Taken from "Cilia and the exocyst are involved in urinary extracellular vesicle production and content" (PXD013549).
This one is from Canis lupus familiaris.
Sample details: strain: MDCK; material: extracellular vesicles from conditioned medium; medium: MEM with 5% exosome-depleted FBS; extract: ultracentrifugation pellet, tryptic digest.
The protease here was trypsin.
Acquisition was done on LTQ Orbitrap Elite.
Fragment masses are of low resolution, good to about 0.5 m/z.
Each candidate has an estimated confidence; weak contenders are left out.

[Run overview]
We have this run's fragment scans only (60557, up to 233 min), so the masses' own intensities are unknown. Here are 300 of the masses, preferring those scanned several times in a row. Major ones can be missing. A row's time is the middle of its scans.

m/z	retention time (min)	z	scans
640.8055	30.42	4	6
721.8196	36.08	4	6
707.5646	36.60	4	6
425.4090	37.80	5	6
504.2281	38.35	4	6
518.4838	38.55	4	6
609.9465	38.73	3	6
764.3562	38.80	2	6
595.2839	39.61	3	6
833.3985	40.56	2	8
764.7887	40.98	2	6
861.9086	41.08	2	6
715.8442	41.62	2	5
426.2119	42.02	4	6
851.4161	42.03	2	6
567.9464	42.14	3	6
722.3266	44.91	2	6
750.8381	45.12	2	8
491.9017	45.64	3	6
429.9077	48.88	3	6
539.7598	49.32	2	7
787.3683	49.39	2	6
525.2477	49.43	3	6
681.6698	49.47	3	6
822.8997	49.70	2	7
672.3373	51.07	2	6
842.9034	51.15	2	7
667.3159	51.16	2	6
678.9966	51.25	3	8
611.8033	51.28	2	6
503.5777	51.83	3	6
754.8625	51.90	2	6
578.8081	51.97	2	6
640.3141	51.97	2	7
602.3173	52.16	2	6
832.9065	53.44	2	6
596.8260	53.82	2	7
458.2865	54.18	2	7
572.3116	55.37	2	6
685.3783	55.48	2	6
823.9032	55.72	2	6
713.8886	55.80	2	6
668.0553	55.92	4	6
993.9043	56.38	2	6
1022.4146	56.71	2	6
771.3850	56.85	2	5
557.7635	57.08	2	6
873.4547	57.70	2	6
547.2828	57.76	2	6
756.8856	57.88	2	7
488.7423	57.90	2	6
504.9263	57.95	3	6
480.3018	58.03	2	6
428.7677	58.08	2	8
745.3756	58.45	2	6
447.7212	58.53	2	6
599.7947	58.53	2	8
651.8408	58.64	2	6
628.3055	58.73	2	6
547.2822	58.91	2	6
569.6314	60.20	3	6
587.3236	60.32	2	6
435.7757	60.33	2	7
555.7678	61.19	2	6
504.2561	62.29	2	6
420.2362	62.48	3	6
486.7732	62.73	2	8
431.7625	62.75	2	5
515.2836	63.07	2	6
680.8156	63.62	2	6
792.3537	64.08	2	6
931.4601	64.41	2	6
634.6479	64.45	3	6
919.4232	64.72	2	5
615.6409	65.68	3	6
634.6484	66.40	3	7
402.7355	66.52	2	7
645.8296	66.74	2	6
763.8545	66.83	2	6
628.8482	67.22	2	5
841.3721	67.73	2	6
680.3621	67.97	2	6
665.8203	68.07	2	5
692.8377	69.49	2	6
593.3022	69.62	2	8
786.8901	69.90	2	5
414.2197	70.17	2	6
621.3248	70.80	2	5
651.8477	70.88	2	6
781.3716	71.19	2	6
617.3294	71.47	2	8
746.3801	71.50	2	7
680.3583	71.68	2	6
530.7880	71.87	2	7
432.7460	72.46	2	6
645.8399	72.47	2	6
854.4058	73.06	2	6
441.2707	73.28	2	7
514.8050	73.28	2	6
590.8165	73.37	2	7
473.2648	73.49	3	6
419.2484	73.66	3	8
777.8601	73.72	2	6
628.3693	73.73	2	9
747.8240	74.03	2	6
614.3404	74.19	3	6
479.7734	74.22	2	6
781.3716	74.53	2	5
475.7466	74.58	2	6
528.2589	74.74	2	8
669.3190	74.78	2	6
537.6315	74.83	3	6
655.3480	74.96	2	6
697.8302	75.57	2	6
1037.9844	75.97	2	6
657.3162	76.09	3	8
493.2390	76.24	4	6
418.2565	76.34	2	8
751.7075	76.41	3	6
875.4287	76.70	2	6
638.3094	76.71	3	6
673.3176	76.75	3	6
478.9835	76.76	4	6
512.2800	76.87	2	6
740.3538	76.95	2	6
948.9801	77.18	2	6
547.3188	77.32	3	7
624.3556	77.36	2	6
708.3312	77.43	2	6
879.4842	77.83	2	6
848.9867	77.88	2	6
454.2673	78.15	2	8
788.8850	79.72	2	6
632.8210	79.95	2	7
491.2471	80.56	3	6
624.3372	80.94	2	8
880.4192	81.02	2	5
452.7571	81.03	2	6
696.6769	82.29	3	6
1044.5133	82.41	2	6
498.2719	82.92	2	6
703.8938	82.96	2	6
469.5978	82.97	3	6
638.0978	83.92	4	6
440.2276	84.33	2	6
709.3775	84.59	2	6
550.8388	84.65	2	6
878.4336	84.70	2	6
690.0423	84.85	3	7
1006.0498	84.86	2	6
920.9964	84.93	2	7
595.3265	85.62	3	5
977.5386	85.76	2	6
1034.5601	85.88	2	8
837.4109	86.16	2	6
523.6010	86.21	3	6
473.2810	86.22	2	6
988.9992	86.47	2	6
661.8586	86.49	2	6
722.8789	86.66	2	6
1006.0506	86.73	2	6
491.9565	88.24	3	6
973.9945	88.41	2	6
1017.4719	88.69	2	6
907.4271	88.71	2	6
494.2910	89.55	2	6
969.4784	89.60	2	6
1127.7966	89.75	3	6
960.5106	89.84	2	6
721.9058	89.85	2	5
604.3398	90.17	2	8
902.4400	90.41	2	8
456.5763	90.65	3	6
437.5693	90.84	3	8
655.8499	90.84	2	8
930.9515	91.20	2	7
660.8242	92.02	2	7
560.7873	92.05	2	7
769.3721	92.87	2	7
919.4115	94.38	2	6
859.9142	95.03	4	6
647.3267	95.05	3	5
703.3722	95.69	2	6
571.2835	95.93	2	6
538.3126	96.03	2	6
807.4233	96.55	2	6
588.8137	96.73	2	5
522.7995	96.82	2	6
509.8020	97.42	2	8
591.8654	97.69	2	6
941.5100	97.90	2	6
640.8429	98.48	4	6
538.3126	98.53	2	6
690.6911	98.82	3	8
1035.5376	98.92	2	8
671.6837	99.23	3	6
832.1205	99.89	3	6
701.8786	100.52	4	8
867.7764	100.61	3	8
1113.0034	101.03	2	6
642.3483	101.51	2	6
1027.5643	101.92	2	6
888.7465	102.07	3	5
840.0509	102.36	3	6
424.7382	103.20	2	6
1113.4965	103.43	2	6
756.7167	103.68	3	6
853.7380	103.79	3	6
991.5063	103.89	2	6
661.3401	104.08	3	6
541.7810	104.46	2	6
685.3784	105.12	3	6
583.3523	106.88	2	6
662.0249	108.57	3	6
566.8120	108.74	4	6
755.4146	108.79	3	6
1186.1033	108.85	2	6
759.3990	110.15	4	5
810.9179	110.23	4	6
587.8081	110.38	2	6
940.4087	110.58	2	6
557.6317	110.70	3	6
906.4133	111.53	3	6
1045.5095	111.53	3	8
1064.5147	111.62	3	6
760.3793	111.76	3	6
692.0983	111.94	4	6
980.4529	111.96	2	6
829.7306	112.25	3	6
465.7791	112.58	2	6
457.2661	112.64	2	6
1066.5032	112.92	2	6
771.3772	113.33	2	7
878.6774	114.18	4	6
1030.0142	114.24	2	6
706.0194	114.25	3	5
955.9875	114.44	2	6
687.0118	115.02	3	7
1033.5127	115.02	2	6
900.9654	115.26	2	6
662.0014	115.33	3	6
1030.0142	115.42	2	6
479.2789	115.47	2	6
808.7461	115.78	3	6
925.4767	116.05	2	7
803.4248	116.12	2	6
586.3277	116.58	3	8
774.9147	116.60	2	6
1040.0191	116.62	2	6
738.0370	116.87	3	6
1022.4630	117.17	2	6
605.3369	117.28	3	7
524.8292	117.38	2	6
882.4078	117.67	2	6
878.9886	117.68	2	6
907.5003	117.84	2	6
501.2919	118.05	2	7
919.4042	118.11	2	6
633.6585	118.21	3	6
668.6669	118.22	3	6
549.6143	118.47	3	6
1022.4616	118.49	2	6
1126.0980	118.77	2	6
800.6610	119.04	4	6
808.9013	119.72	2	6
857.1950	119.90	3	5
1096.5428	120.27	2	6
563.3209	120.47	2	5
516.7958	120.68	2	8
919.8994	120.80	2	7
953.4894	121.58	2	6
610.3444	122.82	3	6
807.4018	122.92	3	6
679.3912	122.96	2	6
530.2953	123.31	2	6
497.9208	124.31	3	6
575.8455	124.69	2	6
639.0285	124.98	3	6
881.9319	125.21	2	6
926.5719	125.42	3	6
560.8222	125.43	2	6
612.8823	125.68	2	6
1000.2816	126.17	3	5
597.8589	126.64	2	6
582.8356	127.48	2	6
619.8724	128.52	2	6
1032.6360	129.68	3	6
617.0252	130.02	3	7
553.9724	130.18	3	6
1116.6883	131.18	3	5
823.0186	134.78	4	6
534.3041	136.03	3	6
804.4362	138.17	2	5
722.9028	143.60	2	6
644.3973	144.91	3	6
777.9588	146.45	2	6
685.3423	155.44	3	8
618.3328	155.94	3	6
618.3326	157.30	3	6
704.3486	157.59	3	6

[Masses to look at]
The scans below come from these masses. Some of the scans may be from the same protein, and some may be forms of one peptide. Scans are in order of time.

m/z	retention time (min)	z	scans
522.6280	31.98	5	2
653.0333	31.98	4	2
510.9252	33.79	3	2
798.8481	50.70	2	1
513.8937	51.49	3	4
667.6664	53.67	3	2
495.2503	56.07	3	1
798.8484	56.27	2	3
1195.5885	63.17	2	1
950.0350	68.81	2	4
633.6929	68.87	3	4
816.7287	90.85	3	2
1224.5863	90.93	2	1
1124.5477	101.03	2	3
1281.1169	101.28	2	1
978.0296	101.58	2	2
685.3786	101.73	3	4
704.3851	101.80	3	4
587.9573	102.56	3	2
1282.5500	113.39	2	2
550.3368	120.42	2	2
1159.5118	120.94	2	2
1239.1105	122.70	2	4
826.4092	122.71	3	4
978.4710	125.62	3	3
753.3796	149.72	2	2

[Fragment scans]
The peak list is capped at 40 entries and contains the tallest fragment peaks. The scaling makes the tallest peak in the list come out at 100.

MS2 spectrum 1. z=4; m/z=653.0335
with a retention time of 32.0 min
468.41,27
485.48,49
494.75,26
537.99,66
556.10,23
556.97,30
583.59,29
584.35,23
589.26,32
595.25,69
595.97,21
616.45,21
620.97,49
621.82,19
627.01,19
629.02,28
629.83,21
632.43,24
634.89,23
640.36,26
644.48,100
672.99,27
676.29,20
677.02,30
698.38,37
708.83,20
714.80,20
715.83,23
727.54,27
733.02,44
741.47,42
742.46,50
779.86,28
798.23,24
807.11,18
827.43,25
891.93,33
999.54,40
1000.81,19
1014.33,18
Top candidate: ERELEEC(+57.02)QRNHEGDEDDGHVR
Certainty: 90%
From: E3 ubiquitin-protein ligase CHIP (STUB1, A0A8C0N702)
What each peak is: [(468.41, "y4"), (698.38, "y6"), (827.43, "y7"), (999.54, "y9"), (672.99, "b10 2+"), (741.47, "b11 2+"), (891.93, "b14 2+"), (595.25, "b14 3+"), (1014.33, "b16 2+"), (640.36, "b5-NH3"), (537.99, "b8 2+ or b12 3+")]

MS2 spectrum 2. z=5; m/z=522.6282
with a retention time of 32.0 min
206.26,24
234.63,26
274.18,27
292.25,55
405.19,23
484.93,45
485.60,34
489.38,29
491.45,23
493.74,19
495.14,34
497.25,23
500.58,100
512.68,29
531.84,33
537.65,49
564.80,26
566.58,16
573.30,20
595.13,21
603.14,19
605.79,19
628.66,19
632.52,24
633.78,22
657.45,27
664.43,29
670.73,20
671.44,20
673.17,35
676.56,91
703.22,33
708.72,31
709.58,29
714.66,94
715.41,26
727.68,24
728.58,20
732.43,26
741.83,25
The same neutral mass as scan 1, at another charge and at about the same time. Recurring here: scan 1's b10 2+, b11 2+ and b14 3+.
Top candidate: ERELEEC(+57.02)QRNHEGDEDDGHVR
Certainty: 99%
From: E3 ubiquitin-protein ligase CHIP (STUB1, A0A8C0N702)
What each peak is: [(274.18, "y2"), (206.26, "y3 2+"), (234.63, "y4 2+"), (292.25, "y5 2+"), (564.80, "y10 2+"), (657.45, "b5"), (673.17, "b10 2+"), (741.83, "b11 2+"), (595.13, "b14 3+"), (676.56, "b16 3+"), (714.66, "b17 3+"), (537.65, "b8 2+ or b12 3+"), (732.43, "b11-H2O 2+ or y18 3+")]

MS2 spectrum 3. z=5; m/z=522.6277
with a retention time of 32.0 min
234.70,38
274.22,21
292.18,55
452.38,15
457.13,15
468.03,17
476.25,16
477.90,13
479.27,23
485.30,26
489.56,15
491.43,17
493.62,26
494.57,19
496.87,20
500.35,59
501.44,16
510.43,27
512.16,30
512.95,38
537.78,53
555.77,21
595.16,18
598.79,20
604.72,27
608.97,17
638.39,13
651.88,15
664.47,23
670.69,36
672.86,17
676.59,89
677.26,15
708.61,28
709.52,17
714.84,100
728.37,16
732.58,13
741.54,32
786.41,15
Same precursor as scan 2 and at about the same time. Recurring here: that scan's b10 2+, b11 2+, b14 3+, b16 3+, b17 3+, y2, y4 2+ and y5 2+.
Top candidate: ERELEEC(+57.02)QRNHEGDEDDGHVR
Certainty: 99%
From: E3 ubiquitin-protein ligase CHIP (STUB1, A0A8C0N702)
What each peak is: [(274.22, "y2"), (234.70, "y4 2+"), (292.18, "y5 2+"), (512.95, "y13 3+"), (651.88, "y16 3+"), (786.41, "b6"), (672.86, "b10 2+"), (741.54, "b11 2+"), (595.16, "b14 3+"), (676.59, "b16 3+"), (714.84, "b17 3+"), (500.35, "y9 2+ or a4"), (537.78, "b8 2+ or b12 3+"), (732.58, "y18 3+ or b11-H2O 2+")]

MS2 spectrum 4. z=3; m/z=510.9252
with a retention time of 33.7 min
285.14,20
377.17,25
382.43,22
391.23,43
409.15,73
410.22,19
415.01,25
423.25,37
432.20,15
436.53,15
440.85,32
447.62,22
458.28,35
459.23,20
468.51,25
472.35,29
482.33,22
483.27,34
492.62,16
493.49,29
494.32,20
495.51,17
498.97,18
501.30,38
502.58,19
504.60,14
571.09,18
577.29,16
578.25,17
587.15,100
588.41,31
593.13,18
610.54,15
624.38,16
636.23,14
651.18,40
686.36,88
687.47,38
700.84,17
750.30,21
Top candidate: none found

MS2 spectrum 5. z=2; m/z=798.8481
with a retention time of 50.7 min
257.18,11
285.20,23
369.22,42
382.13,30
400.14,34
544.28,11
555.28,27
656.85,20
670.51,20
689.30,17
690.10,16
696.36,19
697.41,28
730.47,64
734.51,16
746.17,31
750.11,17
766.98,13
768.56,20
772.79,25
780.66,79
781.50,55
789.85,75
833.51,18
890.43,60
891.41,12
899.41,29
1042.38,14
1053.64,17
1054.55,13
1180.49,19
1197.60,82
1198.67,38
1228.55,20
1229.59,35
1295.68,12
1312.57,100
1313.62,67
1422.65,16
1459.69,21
Top candidate: HFDGSYSTFGEH(+57.02)R
Certainty: 75%
From: Alpha-2-macroglobulin (A2M, Q7SIH1, Bos taurus), a common contaminant, if the peptide is right
What each peak is: [(369.22, "y2"), (555.28, "y4"), (890.43, "y7"), (1053.64, "y8"), (1197.60, "y10"), (1312.57, "y11"), (656.85, "y11 2+"), (1459.69, "y12"), (730.47, "y12 2+"), (285.20, "b2"), (400.14, "b3"), (544.28, "b5"), (1042.38, "b9"), (1228.55, "b11"), (1422.65, "b12"), (1180.49, "y10-NH3"), (382.13, "b3-H2O"), (689.30, "b6-H2O"), (257.18, "a2"), (789.85, "precursor-H2O 2+"), (891.41, "y7 13C"), (1054.55, "y8 13C"), (1198.67, "y10 13C"), (1313.62, "y11 13C")]

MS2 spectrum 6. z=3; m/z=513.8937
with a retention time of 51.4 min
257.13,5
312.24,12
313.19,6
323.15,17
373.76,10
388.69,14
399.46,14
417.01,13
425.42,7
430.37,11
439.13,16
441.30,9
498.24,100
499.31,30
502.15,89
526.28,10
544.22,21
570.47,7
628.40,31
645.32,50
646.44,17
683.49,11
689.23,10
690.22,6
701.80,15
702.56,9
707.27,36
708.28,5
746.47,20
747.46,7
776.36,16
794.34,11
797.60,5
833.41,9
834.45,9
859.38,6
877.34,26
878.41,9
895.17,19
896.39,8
Top candidate: HFDGSYSTFGEHR
Certainty: 99%
From: Alpha-2-macroglobulin (A2M, Q7SIH1, Bos taurus), a common contaminant
What each peak is: [(312.24, "y2"), (441.30, "y3"), (498.24, "y4"), (645.32, "y5"), (323.15, "y5 2+"), (746.47, "y6"), (373.76, "y6 2+"), (833.41, "y7"), (628.40, "y11 2+"), (701.80, "y12 2+"), (544.22, "b5"), (707.27, "b6"), (794.34, "b7"), (683.49, "b12 2+"), (526.28, "b5-H2O"), (689.23, "b6-H2O"), (388.69, "b7-H2O 2+"), (877.34, "b8-H2O"), (257.13, "a2"), (439.13, "b4-H2O or b8-H2O 2+"), (499.31, "y4 13C"), (646.44, "y5 13C"), (708.28, "b6 13C"), (747.46, "y6 13C"), (878.41, "b8-H2O 13C")]

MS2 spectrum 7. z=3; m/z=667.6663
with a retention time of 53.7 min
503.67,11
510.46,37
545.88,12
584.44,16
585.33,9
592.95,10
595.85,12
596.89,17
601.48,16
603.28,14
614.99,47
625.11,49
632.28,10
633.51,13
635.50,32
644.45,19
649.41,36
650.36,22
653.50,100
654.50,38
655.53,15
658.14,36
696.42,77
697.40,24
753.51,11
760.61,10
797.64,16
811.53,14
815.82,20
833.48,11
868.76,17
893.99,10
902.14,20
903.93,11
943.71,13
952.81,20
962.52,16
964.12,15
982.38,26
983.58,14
Top candidate: PPAAATDTAADAHDPARPGAK
Certainty: 90%
From: Alpha-2-macroglobulin (A2M, Q7SIH1, Bos taurus), a common contaminant
What each peak is: [(696.42, "y7"), (811.53, "y8"), (510.46, "y10 2+"), (797.64, "y16 2+"), (868.76, "y18 2+"), (903.93, "y19 2+"), (952.81, "y20 2+"), (635.50, "y20 3+"), (982.38, "b11"), (595.85, "b13 2+"), (653.50, "b14 2+"), (644.45, "b14-H2O 2+"), (603.28, "y12 2+ or y19 3+"), (697.40, "y7 13C")]

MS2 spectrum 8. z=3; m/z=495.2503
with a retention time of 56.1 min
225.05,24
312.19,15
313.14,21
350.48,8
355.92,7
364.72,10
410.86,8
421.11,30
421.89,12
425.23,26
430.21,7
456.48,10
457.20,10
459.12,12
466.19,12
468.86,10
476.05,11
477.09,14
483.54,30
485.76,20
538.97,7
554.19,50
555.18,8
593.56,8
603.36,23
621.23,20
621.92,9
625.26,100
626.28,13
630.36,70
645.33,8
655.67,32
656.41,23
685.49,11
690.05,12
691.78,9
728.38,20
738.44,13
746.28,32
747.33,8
Top candidate: SHYEQTLAELHR
Certainty: 99%
From: Protein kinase C and casein kinase substrate in neurons 3 (PACSIN3, A0A8C0PLA9)
What each peak is: [(312.19, "y2"), (425.23, "y3"), (554.19, "y4"), (625.26, "y5"), (313.14, "y5 2+"), (738.44, "y6"), (630.36, "y10 2+"), (225.05, "b2"), (645.33, "b5"), (746.28, "b6"), (430.21, "b7 2+"), (655.67, "b11 2+"), (364.72, "b6-H2O 2+"), (466.19, "b8 2+ or y11 3+"), (555.18, "y4 13C"), (626.28, "y5 13C"), (747.33, "b6 13C")]

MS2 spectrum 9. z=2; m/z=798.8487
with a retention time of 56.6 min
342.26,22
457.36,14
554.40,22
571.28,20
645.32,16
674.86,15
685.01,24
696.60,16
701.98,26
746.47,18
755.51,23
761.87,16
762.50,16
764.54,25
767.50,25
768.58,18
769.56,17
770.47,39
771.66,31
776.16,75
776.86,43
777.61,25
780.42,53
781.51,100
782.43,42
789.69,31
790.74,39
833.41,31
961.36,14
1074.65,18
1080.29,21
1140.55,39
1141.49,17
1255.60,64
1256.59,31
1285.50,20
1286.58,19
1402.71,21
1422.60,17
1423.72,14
Relative to scan 6, the neutral mass is about 57.02 Da heavier. The peaks in common include scan 6's y5, y6, y7 and y12 2+.
Top candidate: (+57.02)-HFDGSYSTFGEHR
Certainty: 55%
Competing matches: H(+57.02)FDGSYSTFGEHR [35%]
Same sequence; the site is what is uncertain.
From: Alpha-2-macroglobulin (A2M, Q7SIH1, Bos taurus), a common contaminant
What each peak is, assuming the first: [(645.32, "y5"), (746.47, "y6"), (833.41, "y7"), (1140.55, "y10"), (1255.60, "y11"), (1402.71, "y12"), (701.98, "y12 2+"), (342.26, "b2"), (457.36, "b3"), (1285.50, "b11"), (1422.60, "b12"), (789.69, "precursor-H2O 2+"), (790.74, "precursor-NH3 2+"), (1141.49, "y10 13C"), (1256.59, "y11 13C"), (1286.58, "b11 13C"), (1423.72, "b12 13C")]

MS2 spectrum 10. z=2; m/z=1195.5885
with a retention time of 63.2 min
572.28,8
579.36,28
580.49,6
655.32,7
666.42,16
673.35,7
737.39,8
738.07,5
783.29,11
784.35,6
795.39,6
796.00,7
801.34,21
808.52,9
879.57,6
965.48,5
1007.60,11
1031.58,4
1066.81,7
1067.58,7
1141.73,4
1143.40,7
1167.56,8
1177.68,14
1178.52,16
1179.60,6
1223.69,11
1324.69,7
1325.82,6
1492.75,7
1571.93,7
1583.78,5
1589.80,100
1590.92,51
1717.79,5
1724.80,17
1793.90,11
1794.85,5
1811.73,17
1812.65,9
Top candidate: (+57.02)-AEAAGDTQPPATSEGAAAASPPPLR
Certainty: 70%
From: Synaptic vesicle membrane protein VAT-1 homolog (VAT1, A0A8C0LX65), if the peptide is right
What each peak is: [(579.36, "y5"), (666.42, "y6"), (737.39, "y7"), (808.52, "y8"), (879.57, "y9"), (1007.60, "y11"), (1223.69, "y13"), (1324.69, "y14"), (1492.75, "y16"), (1589.80, "y17"), (795.39, "y17 2+"), (1717.79, "y18"), (1031.58, "y22 2+"), (572.28, "b6"), (673.35, "b7"), (801.34, "b8"), (1167.56, "b12"), (1724.80, "b19"), (1811.73, "b20"), (738.07, "y16-H2O 2+"), (1571.93, "y17-H2O"), (655.32, "b7-H2O"), (783.29, "b8-H2O"), (1793.90, "b20-H2O"), (580.49, "y5 13C"), (1325.82, "y14 13C"), (1590.92, "y17 13C"), (1812.65, "b20 13C")]

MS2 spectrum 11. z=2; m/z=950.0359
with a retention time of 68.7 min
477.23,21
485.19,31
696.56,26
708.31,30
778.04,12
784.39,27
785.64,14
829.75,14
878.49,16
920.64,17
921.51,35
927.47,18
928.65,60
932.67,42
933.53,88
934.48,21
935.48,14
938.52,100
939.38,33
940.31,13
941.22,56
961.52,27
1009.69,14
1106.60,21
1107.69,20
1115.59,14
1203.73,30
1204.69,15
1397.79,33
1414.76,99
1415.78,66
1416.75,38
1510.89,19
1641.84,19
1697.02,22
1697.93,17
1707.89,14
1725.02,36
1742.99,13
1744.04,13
Top candidate: LQSRPGGPPAPGPGQLTLR
Certainty: 99%
From: Synaptic vesicle membrane protein VAT-1 homolog (VAT1, A0A8C0LX65)
What each peak is: [(784.39, "y7"), (938.52, "y9"), (1009.69, "y10"), (1106.60, "y11"), (1203.73, "y12"), (1414.76, "y15"), (708.31, "y15 2+"), (829.75, "y17 2+"), (485.19, "b4"), (696.56, "b7"), (961.52, "b10"), (1115.59, "b12"), (1397.79, "b15"), (1510.89, "b16"), (1725.02, "b18"), (920.64, "y9-H2O"), (1707.89, "b18-NH3"), (1697.02, "a18"), (941.22, "precursor-H2O 2+"), (939.38, "y9 13C"), (1204.69, "y12 13C"), (1415.78, "y15 13C")]

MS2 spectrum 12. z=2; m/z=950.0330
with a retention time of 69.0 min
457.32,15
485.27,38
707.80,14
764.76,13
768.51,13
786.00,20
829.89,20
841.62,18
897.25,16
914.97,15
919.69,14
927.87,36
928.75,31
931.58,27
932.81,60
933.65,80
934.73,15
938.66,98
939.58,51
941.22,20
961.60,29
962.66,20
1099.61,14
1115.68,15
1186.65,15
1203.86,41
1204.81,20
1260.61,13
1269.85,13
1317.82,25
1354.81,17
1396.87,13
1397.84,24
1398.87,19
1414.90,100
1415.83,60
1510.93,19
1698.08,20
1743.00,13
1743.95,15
Same precursor as scan 11 and at about the same time. Shared peaks include scan 11's b10, b12, b15, b16, y9, y12, y15 and y17 2+.
Top candidate: LQSRPGGPPAPGPGQLTLR
Certainty: 99%
From: Synaptic vesicle membrane protein VAT-1 homolog (VAT1, A0A8C0LX65)
What each peak is: [(841.62, "y8"), (938.66, "y9"), (1203.86, "y12"), (1317.82, "y14"), (1414.90, "y15"), (786.00, "y16 2+"), (829.89, "y17 2+"), (485.27, "b4"), (961.60, "b10"), (1115.68, "b12"), (1269.85, "b14"), (1397.84, "b15"), (1510.93, "b16"), (1396.87, "y15-H2O"), (457.32, "a4"), (933.65, "a10"), (941.22, "precursor-H2O 2+"), (939.58, "y9 13C"), (962.66, "b10 13C"), (1204.81, "y12 13C"), (1398.87, "b15 13C"), (1415.83, "y15 13C")]

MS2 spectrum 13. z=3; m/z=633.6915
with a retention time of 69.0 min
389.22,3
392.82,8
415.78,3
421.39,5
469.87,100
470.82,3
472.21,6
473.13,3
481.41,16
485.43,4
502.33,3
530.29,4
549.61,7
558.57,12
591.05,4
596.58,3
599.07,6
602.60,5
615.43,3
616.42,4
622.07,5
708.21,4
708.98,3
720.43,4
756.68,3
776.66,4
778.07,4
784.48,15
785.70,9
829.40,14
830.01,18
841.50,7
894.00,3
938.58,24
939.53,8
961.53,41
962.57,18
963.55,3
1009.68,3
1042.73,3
The same neutral mass as scan 12, at another charge and at about the same time. The peaks in common include scan 12's b10, y8, y9 and y17 2+.
Top candidate: LQSRPGGPPAPGPGQLTLR
Certainty: 99%
From: Synaptic vesicle membrane protein VAT-1 homolog (VAT1, A0A8C0LX65)
What each peak is: [(389.22, "y3"), (502.33, "y4"), (784.48, "y7"), (392.82, "y7 2+"), (841.50, "y8"), (938.58, "y9"), (469.87, "y9 2+"), (1009.68, "y10"), (602.60, "y12 2+"), (829.40, "y17 2+"), (961.53, "b10"), (481.41, "b10 2+"), (558.57, "b12 2+"), (939.53, "y9 13C"), (962.57, "b10 13C")]

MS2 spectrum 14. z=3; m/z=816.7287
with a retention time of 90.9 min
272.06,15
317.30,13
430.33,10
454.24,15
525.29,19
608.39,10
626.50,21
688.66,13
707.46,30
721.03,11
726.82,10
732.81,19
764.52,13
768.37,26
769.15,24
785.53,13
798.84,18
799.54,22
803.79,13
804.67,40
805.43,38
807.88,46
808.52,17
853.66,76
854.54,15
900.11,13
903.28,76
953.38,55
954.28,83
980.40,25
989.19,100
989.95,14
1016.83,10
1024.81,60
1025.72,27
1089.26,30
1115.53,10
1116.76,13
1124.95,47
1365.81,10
Top candidate: EAAEAATVVAAAEAGAGEDAHSQPPK
Certainty: 90%
From: Synaptic vesicle membrane protein VAT-1 homolog (VAT1, A0A8C0LX65)
What each peak is: [(764.52, "y7"), (732.81, "y15 2+"), (768.37, "y16 2+"), (803.79, "y17 2+"), (853.66, "y18 2+"), (903.28, "y19 2+"), (953.38, "y20 2+"), (989.19, "y21 2+"), (1024.81, "y22 2+"), (1089.26, "y23 2+"), (1124.95, "y24 2+"), (272.06, "b3"), (721.03, "b17 2+"), (785.53, "b18 2+"), (1115.53, "y24-H2O 2+"), (454.24, "b5-H2O"), (525.29, "b6-H2O")]

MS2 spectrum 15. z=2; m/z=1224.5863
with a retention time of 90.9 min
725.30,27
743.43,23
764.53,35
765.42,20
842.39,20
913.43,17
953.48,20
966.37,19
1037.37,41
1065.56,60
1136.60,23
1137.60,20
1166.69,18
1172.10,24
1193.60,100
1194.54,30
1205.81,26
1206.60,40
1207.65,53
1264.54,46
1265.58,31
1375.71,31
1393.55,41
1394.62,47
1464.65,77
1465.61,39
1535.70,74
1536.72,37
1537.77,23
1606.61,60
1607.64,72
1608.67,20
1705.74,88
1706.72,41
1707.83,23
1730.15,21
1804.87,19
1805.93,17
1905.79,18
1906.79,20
Top candidate: EAAEAATVVAAAEAGAGEDAHSQPPK
Certainty: 90%
From: Synaptic vesicle membrane protein VAT-1 homolog (VAT1, A0A8C0LX65)
What each peak is: [(764.53, "y7"), (1065.56, "y10"), (1136.60, "y11"), (1193.60, "y12"), (1264.54, "y13"), (1393.55, "y14"), (1464.65, "y15"), (1535.70, "y16"), (1606.61, "y17"), (1705.74, "y18"), (1804.87, "y19"), (1905.79, "y20"), (953.48, "y20 2+"), (743.43, "b8"), (842.39, "b9"), (913.43, "b10"), (725.30, "b8-H2O"), (966.37, "b11-H2O"), (1037.37, "b12-H2O"), (1166.69, "b13-H2O"), (765.42, "y7 13C"), (1137.60, "y11 13C"), (1194.54, "y12 13C"), (1265.58, "y13 13C"), (1465.61, "y15 13C"), (1536.72, "y16 13C"), (1607.64, "y17 13C"), (1706.72, "y18 13C"), (1805.93, "y19 13C"), (1906.79, "y20 13C")]

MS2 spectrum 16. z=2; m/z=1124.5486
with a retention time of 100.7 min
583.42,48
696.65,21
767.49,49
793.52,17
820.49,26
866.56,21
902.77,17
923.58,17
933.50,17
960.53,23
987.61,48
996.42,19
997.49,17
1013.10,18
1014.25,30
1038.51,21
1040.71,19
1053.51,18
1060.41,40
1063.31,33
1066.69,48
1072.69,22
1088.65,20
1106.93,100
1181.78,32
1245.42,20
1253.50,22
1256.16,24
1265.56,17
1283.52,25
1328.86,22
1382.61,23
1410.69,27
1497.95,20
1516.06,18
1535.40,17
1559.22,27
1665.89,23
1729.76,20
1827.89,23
Top candidate: NC(+57.02)QGGFSSTQDTVVALHALSR
Certainty: 99%
From: Alpha-2-macroglobulin (A2M, Q7SIH1, Bos taurus), a common contaminant
What each peak is: [(583.42, "y5"), (767.49, "y7"), (866.56, "y8"), (1066.69, "y10"), (1181.78, "y11"), (1410.69, "y13"), (1497.95, "y14"), (923.58, "y18 2+"), (987.61, "y19 2+"), (1283.52, "b12"), (1382.61, "b13"), (1665.89, "b16"), (1827.89, "y18-H2O"), (820.49, "b8-H2O"), (1265.56, "b12-H2O")]

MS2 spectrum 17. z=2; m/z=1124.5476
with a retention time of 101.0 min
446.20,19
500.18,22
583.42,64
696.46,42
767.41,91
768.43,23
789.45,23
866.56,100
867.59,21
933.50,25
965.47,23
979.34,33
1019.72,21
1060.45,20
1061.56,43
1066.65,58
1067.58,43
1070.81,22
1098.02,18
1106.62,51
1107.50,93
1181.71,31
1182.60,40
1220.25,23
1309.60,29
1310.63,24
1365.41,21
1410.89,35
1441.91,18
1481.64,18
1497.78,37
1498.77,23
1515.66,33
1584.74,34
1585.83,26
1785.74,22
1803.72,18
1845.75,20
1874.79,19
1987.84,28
Same precursor as scan 16 and at about the same time. Recurring here: that scan's y5, y7, y8, y10, y11, y13 and y14.
Top candidate: NC(+57.02)QGGFSSTQDTVVALHALSR
Certainty: 99%
From: Alpha-2-macroglobulin (A2M, Q7SIH1, Bos taurus), a common contaminant
What each peak is: [(446.20, "y4"), (583.42, "y5"), (696.46, "y6"), (767.41, "y7"), (866.56, "y8"), (965.47, "y9"), (1066.65, "y10"), (1181.71, "y11"), (1309.60, "y12"), (1410.89, "y13"), (1497.78, "y14"), (1584.74, "y15"), (1182.60, "b11"), (1481.64, "b14"), (500.18, "b5-NH3"), (1365.41, "b13-NH3"), (1785.74, "b17-NH3"), (1845.75, "y18 or a18"), (768.43, "y7 13C"), (867.59, "y8 13C"), (1067.58, "y10 13C"), (1310.63, "y12 13C"), (1498.77, "y14 13C"), (1585.83, "y15 13C")]

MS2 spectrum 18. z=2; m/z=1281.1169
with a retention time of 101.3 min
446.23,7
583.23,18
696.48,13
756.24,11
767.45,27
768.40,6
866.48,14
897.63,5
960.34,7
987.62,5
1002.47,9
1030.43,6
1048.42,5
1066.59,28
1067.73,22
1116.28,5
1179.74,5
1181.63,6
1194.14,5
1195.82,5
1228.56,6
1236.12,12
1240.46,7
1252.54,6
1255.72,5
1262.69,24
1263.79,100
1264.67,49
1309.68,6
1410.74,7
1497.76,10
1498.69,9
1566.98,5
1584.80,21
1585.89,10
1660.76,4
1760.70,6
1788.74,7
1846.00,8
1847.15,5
Against scan 16, this peptide measures about 313.14 Da heavier. The peaks in common include scan 16's y5, y7, y8, y10, y11, y13, y14 and y19 2+.
Top candidate: (+57.02)-QQNC(+57.02)QGGFSSTQDTVVALHALSR
Certainty: 70%
From: Alpha-2-macroglobulin (A2M, Q7SIH1, Bos taurus), a common contaminant, if the peptide is right
What each peak is: [(446.23, "y4"), (583.23, "y5"), (696.48, "y6"), (767.45, "y7"), (866.48, "y8"), (1066.59, "y10"), (1181.63, "y11"), (1309.68, "y12"), (1410.74, "y13"), (1497.76, "y14"), (1584.80, "y15"), (1788.74, "y17"), (1846.00, "y18"), (987.62, "y19 2+"), (1252.54, "b11"), (1194.14, "b22 2+"), (1179.74, "y22-H2O 2+"), (756.24, "b6-NH3"), (960.34, "b8-NH3"), (768.40, "y7 13C"), (1067.73, "y10 13C"), (1498.69, "y14 13C"), (1585.89, "y15 13C"), (1847.15, "y18 13C")]

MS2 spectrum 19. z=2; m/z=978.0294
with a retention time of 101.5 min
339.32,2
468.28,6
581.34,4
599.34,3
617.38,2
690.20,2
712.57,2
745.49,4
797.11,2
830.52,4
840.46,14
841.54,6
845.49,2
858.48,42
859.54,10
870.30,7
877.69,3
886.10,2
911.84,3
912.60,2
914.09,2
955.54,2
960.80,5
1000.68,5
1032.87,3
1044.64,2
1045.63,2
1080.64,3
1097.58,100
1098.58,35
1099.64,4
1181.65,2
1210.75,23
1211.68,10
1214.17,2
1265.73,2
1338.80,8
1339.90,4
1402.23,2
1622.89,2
Top candidate: SESLSLKLPPNVVEESAR
Certainty: 90%
From: Alpha-2-macroglobulin (A2M, Q7SIH1, Bos taurus), a common contaminant
What each peak is: [(1000.68, "y9"), (1097.58, "y10"), (1210.75, "y11"), (1338.80, "y12"), (870.30, "y16 2+"), (617.38, "b6"), (745.49, "b7"), (858.48, "b8"), (955.54, "b9"), (1265.73, "b12"), (1622.89, "b15"), (1080.64, "y10-NH3"), (599.34, "b6-H2O"), (840.46, "b8-H2O"), (830.52, "a8"), (859.54, "b8 13C"), (1098.58, "y10 13C"), (1211.68, "y11 13C"), (1339.90, "y12 13C")]

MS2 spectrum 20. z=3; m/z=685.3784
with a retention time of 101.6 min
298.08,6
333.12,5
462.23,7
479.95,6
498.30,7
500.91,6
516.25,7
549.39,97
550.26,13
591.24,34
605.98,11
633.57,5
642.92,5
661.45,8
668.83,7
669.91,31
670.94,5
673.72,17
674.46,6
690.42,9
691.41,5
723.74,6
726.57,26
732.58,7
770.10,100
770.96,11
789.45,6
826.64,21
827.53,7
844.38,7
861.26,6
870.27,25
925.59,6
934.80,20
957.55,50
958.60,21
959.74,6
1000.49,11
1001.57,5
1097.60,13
Against scan 19, the neutral mass is about 99.07 Da heavier. The peaks in common include scan 19's y9, y10 and y16 2+. Moved by the same mass: that scan's b7 to 844.38 (b8 here), b8 to 957.55 (b9 here).
Top candidate: VSESLSLKLPPNVVEESAR
Certainty: 99%
From: Alpha-2-macroglobulin (A2M, Q7SIH1, Bos taurus), a common contaminant
What each peak is: [(333.12, "y3"), (462.23, "y4"), (591.24, "y5"), (690.42, "y6"), (789.45, "y7"), (1000.49, "y9"), (500.91, "y9 2+"), (1097.60, "y10"), (549.39, "y10 2+"), (605.98, "y11 2+"), (669.91, "y12 2+"), (726.57, "y13 2+"), (770.10, "y14 2+"), (826.64, "y15 2+"), (870.27, "y16 2+"), (934.80, "y17 2+"), (516.25, "b5"), (844.38, "b8"), (957.55, "b9"), (633.57, "b12 2+"), (732.58, "b14 2+"), (925.59, "y17-H2O 2+"), (298.08, "b3-H2O"), (498.30, "b5-H2O"), (691.41, "y6 13C"), (958.60, "b9 13C"), (1001.57, "y9 13C")]

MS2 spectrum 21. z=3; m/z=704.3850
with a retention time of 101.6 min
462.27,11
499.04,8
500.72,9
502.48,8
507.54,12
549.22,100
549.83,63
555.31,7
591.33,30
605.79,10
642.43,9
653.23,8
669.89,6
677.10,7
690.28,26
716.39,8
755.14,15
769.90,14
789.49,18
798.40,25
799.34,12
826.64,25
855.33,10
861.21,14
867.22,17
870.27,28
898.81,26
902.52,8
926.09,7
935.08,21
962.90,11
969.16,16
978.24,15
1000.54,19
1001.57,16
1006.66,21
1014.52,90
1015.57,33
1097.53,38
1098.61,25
Top candidate: (+57.02)-VSESLSLKLPPNVVEESAR
Certainty: 45%
Competing matches: VSE(+57.02)SLSLKLPPNVVEESAR [25%]
Same sequence; the site is what is uncertain.
From: Alpha-2-macroglobulin (A2M, Q7SIH1, Bos taurus), a common contaminant, if the peptide is right
What each peak is, assuming the first: [(462.27, "y4"), (591.33, "y5"), (690.28, "y6"), (789.49, "y7"), (1000.54, "y9"), (500.72, "y9 2+"), (1097.53, "y10"), (549.22, "y10 2+"), (605.79, "y11 2+"), (669.89, "y12 2+"), (769.90, "y14 2+"), (826.64, "y15 2+"), (870.27, "y16 2+"), (978.24, "y18 2+"), (1014.52, "b9"), (555.31, "b5-H2O"), (499.04, "b9-H2O 2+"), (969.16, "b18 2+ or y18-H2O 2+"), (1001.57, "y9 13C"), (1015.57, "b9 13C"), (1098.61, "y10 13C")]

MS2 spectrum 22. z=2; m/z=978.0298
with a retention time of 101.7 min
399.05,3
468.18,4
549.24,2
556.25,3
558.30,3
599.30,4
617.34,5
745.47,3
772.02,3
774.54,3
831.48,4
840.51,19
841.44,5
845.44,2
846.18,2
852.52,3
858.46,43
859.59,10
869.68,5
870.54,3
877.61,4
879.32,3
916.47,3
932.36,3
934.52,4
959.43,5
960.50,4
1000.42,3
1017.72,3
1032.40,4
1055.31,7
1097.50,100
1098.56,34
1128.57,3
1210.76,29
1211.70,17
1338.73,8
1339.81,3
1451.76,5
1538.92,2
The same precursor as scan 19 and at about the same time. The peaks in common include scan 19's b6, b7, b8, y9, y10, y11 and y12.
Top candidate: SESLSLKLPPNVVEESAR
Certainty: 90%
From: Alpha-2-macroglobulin (A2M, Q7SIH1, Bos taurus), a common contaminant
What each peak is: [(1000.42, "y9"), (1097.50, "y10"), (549.24, "y10 2+"), (1210.76, "y11"), (1338.73, "y12"), (1451.76, "y13"), (1538.92, "y14"), (934.52, "y17 2+"), (617.34, "b6"), (745.47, "b7"), (858.46, "b8"), (399.05, "b4-H2O"), (599.30, "b6-H2O"), (840.51, "b8-H2O"), (859.59, "b8 13C"), (1098.56, "y10 13C"), (1211.70, "y11 13C"), (1339.81, "y12 13C")]

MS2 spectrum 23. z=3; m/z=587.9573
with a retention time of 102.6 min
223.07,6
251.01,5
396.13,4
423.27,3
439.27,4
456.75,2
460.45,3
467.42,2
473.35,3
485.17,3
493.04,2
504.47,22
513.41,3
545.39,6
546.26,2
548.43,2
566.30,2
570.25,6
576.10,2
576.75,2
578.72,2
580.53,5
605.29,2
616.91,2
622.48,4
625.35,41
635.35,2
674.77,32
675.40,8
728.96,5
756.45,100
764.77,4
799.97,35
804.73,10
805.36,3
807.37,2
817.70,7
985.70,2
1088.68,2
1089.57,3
Top candidate: YSYVC(+57.02)PDLVKEFNK
Certainty: 99%
From: Actin related protein 3 (A0A8C0S217)
What each peak is: [(439.27, "y7 2+"), (1089.57, "y9"), (545.39, "y9 2+"), (625.35, "y10 2+"), (674.77, "y11 2+"), (756.45, "y12 2+"), (504.47, "y12 3+"), (799.97, "y13 2+"), (251.01, "b2"), (513.41, "b4"), (396.13, "b3-H2O"), (223.07, "a2")]

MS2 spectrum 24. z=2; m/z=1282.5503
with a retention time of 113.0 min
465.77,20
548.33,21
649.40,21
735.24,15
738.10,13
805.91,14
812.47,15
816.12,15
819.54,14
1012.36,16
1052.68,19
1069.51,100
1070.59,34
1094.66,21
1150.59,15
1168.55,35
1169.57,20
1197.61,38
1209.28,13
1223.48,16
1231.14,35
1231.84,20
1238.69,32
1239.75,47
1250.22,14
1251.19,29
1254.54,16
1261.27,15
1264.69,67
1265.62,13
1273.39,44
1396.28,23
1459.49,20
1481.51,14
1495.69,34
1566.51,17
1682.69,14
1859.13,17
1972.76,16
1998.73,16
Top candidate: VYDYYETDEFAVAE(+57.02)YSAPC(+57.02)SK
Certainty: 30%
Competing matches: VYDYYETDEFAVAEYSAPC(+57.02)SK(+57.02) [5%]
Same sequence; the site is what is uncertain.
From: Alpha-2-macroglobulin (A2M, Q7SIH1, Bos taurus), a common contaminant, if the peptide is right
What each peak is, assuming the first: [(649.40, "y6"), (812.47, "y7"), (1069.51, "y9"), (1168.55, "y10"), (1239.75, "y11"), (816.12, "y14 2+"), (1012.36, "y17 2+"), (1495.69, "b12"), (1566.51, "b13"), (1150.59, "a9 or y10-H2O"), (1273.39, "precursor-H2O 2+"), (1070.59, "y9 13C"), (1169.57, "y10 13C")]

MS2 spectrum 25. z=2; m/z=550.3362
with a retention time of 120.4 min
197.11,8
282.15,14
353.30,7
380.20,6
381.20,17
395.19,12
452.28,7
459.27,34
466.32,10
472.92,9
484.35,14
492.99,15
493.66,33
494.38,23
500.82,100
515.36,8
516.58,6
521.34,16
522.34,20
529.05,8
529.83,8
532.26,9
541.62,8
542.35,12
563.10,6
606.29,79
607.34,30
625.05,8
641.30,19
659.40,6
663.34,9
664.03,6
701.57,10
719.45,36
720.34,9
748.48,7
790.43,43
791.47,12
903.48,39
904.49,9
Top candidate: VPLALFGLNR
Certainty: 99%
From: Xaa-Pro dipeptidase (A0A8C0LZG1)
What each peak is: [(459.27, "y4"), (606.29, "y5"), (719.45, "y6"), (790.43, "y7"), (903.48, "y8"), (452.28, "y8 2+"), (500.82, "y9 2+"), (197.11, "b2"), (381.20, "b4"), (494.38, "b5"), (641.30, "b6"), (282.15, "a3"), (353.30, "a4"), (466.32, "a5"), (607.34, "y5 13C"), (720.34, "y6 13C"), (791.47, "y7 13C"), (904.49, "y8 13C")]

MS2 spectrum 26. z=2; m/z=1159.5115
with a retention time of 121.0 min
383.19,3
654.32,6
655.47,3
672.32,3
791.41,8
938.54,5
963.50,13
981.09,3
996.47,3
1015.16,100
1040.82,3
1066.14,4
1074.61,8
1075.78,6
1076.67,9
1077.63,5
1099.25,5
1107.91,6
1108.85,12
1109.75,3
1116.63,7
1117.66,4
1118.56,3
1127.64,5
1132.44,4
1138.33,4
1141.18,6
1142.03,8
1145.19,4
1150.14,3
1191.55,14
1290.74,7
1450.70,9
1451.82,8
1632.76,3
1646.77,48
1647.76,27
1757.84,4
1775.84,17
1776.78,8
Top candidate: EC(+57.02)PGVEPVC(+57.02)VDLGDWEATER
Certainty: 90%
From: L-xylulose reductase (DCXR, A0A8C0NLD8)
What each peak is: [(791.41, "y6"), (963.50, "y8"), (1076.67, "y9"), (1191.55, "y10"), (1290.74, "y11"), (1450.70, "y12"), (1646.77, "y14"), (1775.84, "y15"), (1015.16, "y18 2+"), (672.32, "b6"), (1127.64, "b10"), (1757.84, "y15-H2O"), (654.32, "b6-H2O"), (655.47, "b6-H2O 13C"), (1077.63, "y9 13C"), (1451.82, "y12 13C"), (1647.76, "y14 13C"), (1776.78, "y15 13C")]

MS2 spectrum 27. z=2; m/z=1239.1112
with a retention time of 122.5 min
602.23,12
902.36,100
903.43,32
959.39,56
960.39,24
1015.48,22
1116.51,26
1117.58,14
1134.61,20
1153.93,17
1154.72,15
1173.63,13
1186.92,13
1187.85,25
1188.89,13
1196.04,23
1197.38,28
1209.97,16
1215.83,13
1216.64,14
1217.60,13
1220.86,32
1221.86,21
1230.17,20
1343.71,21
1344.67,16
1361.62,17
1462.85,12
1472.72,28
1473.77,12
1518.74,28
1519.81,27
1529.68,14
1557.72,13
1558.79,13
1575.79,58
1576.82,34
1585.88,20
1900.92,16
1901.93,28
Top candidate: unassigned

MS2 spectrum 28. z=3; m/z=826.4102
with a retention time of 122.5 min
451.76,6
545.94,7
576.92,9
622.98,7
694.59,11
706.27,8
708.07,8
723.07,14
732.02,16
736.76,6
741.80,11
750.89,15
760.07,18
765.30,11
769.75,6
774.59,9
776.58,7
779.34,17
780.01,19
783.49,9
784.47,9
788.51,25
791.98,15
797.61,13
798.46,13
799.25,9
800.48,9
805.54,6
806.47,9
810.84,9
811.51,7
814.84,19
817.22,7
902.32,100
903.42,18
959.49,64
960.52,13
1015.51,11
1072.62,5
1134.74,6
Top candidate: (+57.02)-KDEFPFALEVQTLPQTC(+57.02)DGPK
Certainty: 25%
Competing matches: K(+57.02)DEFPFALEVQTLPQTC(+57.02)DGPK [5%]
Same sequence; the site is what is uncertain.
From: Alpha-2-macroglobulin (A2M, Q7SIH1, Bos taurus), a common contaminant, if the peptide is right
What each peak is, assuming the first: [(805.54, "y7"), (902.32, "y8"), (451.76, "y8 2+"), (1015.51, "y9"), (622.98, "y11 2+"), (736.76, "y13 2+"), (1134.74, "b9"), (732.02, "b12 2+"), (788.51, "b13 2+"), (723.07, "b12-H2O 2+"), (903.42, "y8 13C")]

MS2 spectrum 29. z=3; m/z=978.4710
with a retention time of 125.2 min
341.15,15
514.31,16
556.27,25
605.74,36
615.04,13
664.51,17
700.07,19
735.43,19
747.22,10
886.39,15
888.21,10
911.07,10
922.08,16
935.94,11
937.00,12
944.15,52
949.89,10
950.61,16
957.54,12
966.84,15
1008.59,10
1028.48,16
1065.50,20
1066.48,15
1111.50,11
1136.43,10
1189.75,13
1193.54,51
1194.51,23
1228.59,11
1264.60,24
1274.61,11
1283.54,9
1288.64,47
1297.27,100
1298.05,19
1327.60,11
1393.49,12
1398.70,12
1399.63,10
Relative to scan 15, this peptide measures about 485.23 Da heavier. Recurring here: that scan's y10, y11, y12 and y13. Shifted by that mass: scan 15's b8 to 1228.59 (b12 here), b9 to 1327.60 (b13 here), b10 to 1398.70 (b14 here).
Top candidate: (+42.01)-SAEREAAEAATVVAAAEAGAGEDAHSQPPK
Certainty: 99%
From: Synaptic vesicle membrane protein VAT-1 homolog (VAT1, A0A8C0LX65)
What each peak is: [(341.15, "y3"), (556.27, "y5"), (1008.59, "y9"), (1065.50, "y10"), (1136.43, "y11"), (1193.54, "y12"), (1264.60, "y13"), (886.39, "b8"), (957.54, "b9"), (1028.48, "b10"), (1228.59, "b12"), (615.04, "b12 2+"), (1327.60, "b13"), (664.51, "b13 2+"), (1398.70, "b14"), (700.07, "b14 2+"), (735.43, "b15 2+"), (1189.75, "b25 2+"), (1297.27, "b27 2+"), (1111.50, "b11-H2O"), (605.74, "b12-H2O 2+"), (1066.48, "y10 13C"), (1194.51, "y12 13C"), (1399.63, "b14 13C")]

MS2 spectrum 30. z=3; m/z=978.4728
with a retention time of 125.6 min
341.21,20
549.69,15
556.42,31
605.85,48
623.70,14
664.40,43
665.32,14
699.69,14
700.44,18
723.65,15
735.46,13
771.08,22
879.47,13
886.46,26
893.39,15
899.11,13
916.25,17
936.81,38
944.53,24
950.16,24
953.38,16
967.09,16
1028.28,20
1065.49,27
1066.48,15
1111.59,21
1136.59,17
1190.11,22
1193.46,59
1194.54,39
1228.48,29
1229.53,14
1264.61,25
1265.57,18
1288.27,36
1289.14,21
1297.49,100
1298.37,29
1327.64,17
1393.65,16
Same precursor as scan 29 and at about the same time. The peaks in common include scan 29's b15 2+, b27 2+, y3, y5, y10, y11, y12 and y13.
Top candidate: (+42.01)-SAEREAAEAATVVAAAEAGAGEDAHSQPPK
Certainty: 90%
From: Synaptic vesicle membrane protein VAT-1 homolog (VAT1, A0A8C0LX65)
What each peak is: [(341.21, "y3"), (556.42, "y5"), (879.47, "y8"), (1065.49, "y10"), (1136.59, "y11"), (1193.46, "y12"), (1264.61, "y13"), (1393.65, "y14"), (953.38, "y20 2+"), (886.46, "b8"), (1228.48, "b12"), (1327.64, "b13"), (664.40, "b13 2+"), (699.69, "b14 2+"), (735.46, "b15 2+"), (771.08, "b16 2+"), (1297.49, "b27 2+"), (944.53, "y20-H2O 2+"), (1111.59, "b11-H2O"), (1288.27, "b27-H2O 2+"), (1028.28, "b22 2+ or b10"), (1066.48, "y10 13C"), (1194.54, "y12 13C"), (1229.53, "b12 13C"), (1265.57, "y13 13C")]

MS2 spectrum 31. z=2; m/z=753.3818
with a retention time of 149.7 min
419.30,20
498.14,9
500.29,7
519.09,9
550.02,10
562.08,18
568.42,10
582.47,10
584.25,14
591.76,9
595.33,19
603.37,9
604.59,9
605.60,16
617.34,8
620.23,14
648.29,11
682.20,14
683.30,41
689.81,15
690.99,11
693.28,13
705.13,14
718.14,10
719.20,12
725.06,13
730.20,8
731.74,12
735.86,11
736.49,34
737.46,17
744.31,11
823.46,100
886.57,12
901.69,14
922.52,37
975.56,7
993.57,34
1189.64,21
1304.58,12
Top candidate: SNDPVAVAFADMLR
Certainty: 90%
From: Tropomodulin 2 (TMOD3, A0A8I3S5Z0)
What each peak is: [(419.30, "y3"), (823.46, "y7"), (922.52, "y8"), (993.57, "y9"), (1189.64, "y11"), (595.33, "y11 2+"), (1304.58, "y12"), (584.25, "b6"), (683.30, "b7"), (975.56, "y9-H2O"), (736.49, "b8-H2O"), (744.31, "precursor-H2O 2+"), (737.46, "b8-H2O 13C")]

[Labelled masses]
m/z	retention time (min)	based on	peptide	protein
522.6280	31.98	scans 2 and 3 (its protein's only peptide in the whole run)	ERELEEC(+57.02)QRNHEGDEDDGHVR	STUB1 (rests on one peptide)
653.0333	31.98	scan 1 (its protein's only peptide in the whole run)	ERELEEC(+57.02)QRNHEGDEDDGHVR	STUB1 (rests on one peptide)
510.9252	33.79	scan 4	not assigned	-
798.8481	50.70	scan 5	HFDGSYSTFGEH(+57.02)R (uncertain)	A2M of Bos taurus, a contaminant, if the peptide is right
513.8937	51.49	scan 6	HFDGSYSTFGEHR	A2M of Bos taurus, a contaminant
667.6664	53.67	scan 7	PPAAATDTAADAHDPARPGAK	A2M of Bos taurus, a contaminant
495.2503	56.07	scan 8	SHYEQTLAELHR	PACSIN3
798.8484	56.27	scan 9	(+57.02)-HFDGSYSTFGEHR (site uncertain)	A2M of Bos taurus, a contaminant
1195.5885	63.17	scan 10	(+57.02)-AEAAGDTQPPATSEGAAAASPPPLR (uncertain)	VAT1, if the peptide is right
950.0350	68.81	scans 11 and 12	LQSRPGGPPAPGPGQLTLR	VAT1
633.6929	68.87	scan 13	LQSRPGGPPAPGPGQLTLR	VAT1
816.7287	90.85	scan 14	EAAEAATVVAAAEAGAGEDAHSQPPK	VAT1
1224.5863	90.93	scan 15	EAAEAATVVAAAEAGAGEDAHSQPPK	VAT1
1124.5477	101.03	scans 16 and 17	NC(+57.02)QGGFSSTQDTVVALHALSR	A2M of Bos taurus, a contaminant
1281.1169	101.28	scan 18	(+57.02)-QQNC(+57.02)QGGFSSTQDTVVALHALSR (uncertain)	A2M of Bos taurus, a contaminant, if the peptide is right
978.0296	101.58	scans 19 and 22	SESLSLKLPPNVVEESAR	A2M of Bos taurus, a contaminant
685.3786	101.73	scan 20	VSESLSLKLPPNVVEESAR	A2M of Bos taurus, a contaminant
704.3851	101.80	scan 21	(+57.02)-VSESLSLKLPPNVVEESAR (only a guess)	A2M of Bos taurus, a contaminant, if the peptide is right
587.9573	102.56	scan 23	YSYVC(+57.02)PDLVKEFNK	Actin related protein 3 (A0A8C0S217)
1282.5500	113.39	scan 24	VYDYYETDEFAVAE(+57.02)YSAPC(+57.02)SK (only a guess)	A2M of Bos taurus, a contaminant, if the peptide is right
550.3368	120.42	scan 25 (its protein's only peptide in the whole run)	VPLALFGLNR	Xaa-Pro dipeptidase (A0A8C0LZG1) (rests on one peptide)
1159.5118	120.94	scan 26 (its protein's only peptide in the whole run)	EC(+57.02)PGVEPVC(+57.02)VDLGDWEATER	DCXR (rests on one peptide)
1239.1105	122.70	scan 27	not assigned	-
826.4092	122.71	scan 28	(+57.02)-KDEFPFALEVQTLPQTC(+57.02)DGPK (only a guess)	A2M of Bos taurus, a contaminant, if the peptide is right
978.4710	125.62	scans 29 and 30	(+42.01)-SAEREAAEAATVVAAAEAGAGEDAHSQPPK	VAT1
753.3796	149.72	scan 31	SNDPVAVAFADMLR	TMOD3

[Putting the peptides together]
- Scans 6, 7, 9, 16, 17, 19, 20 and 22: 5 peptides of Alpha-2-macroglobulin (A2M, Q7SIH1, Bos taurus), a common contaminant. These scans cover residues 943-982, 1057-1069 and 1280-1300 of its 1510 residues. Scans 5, 18, 21, 24 and 28 may belong here too.
- Scans 11, 12, 13, 14, 15, 29 and 30: 3 peptides of Synaptic vesicle membrane protein VAT-1 homolog (VAT1, A0A8C0LX65). These scans cover residues 2-31 and 71-89 of its 400 residues. Scan 10 may belong here too.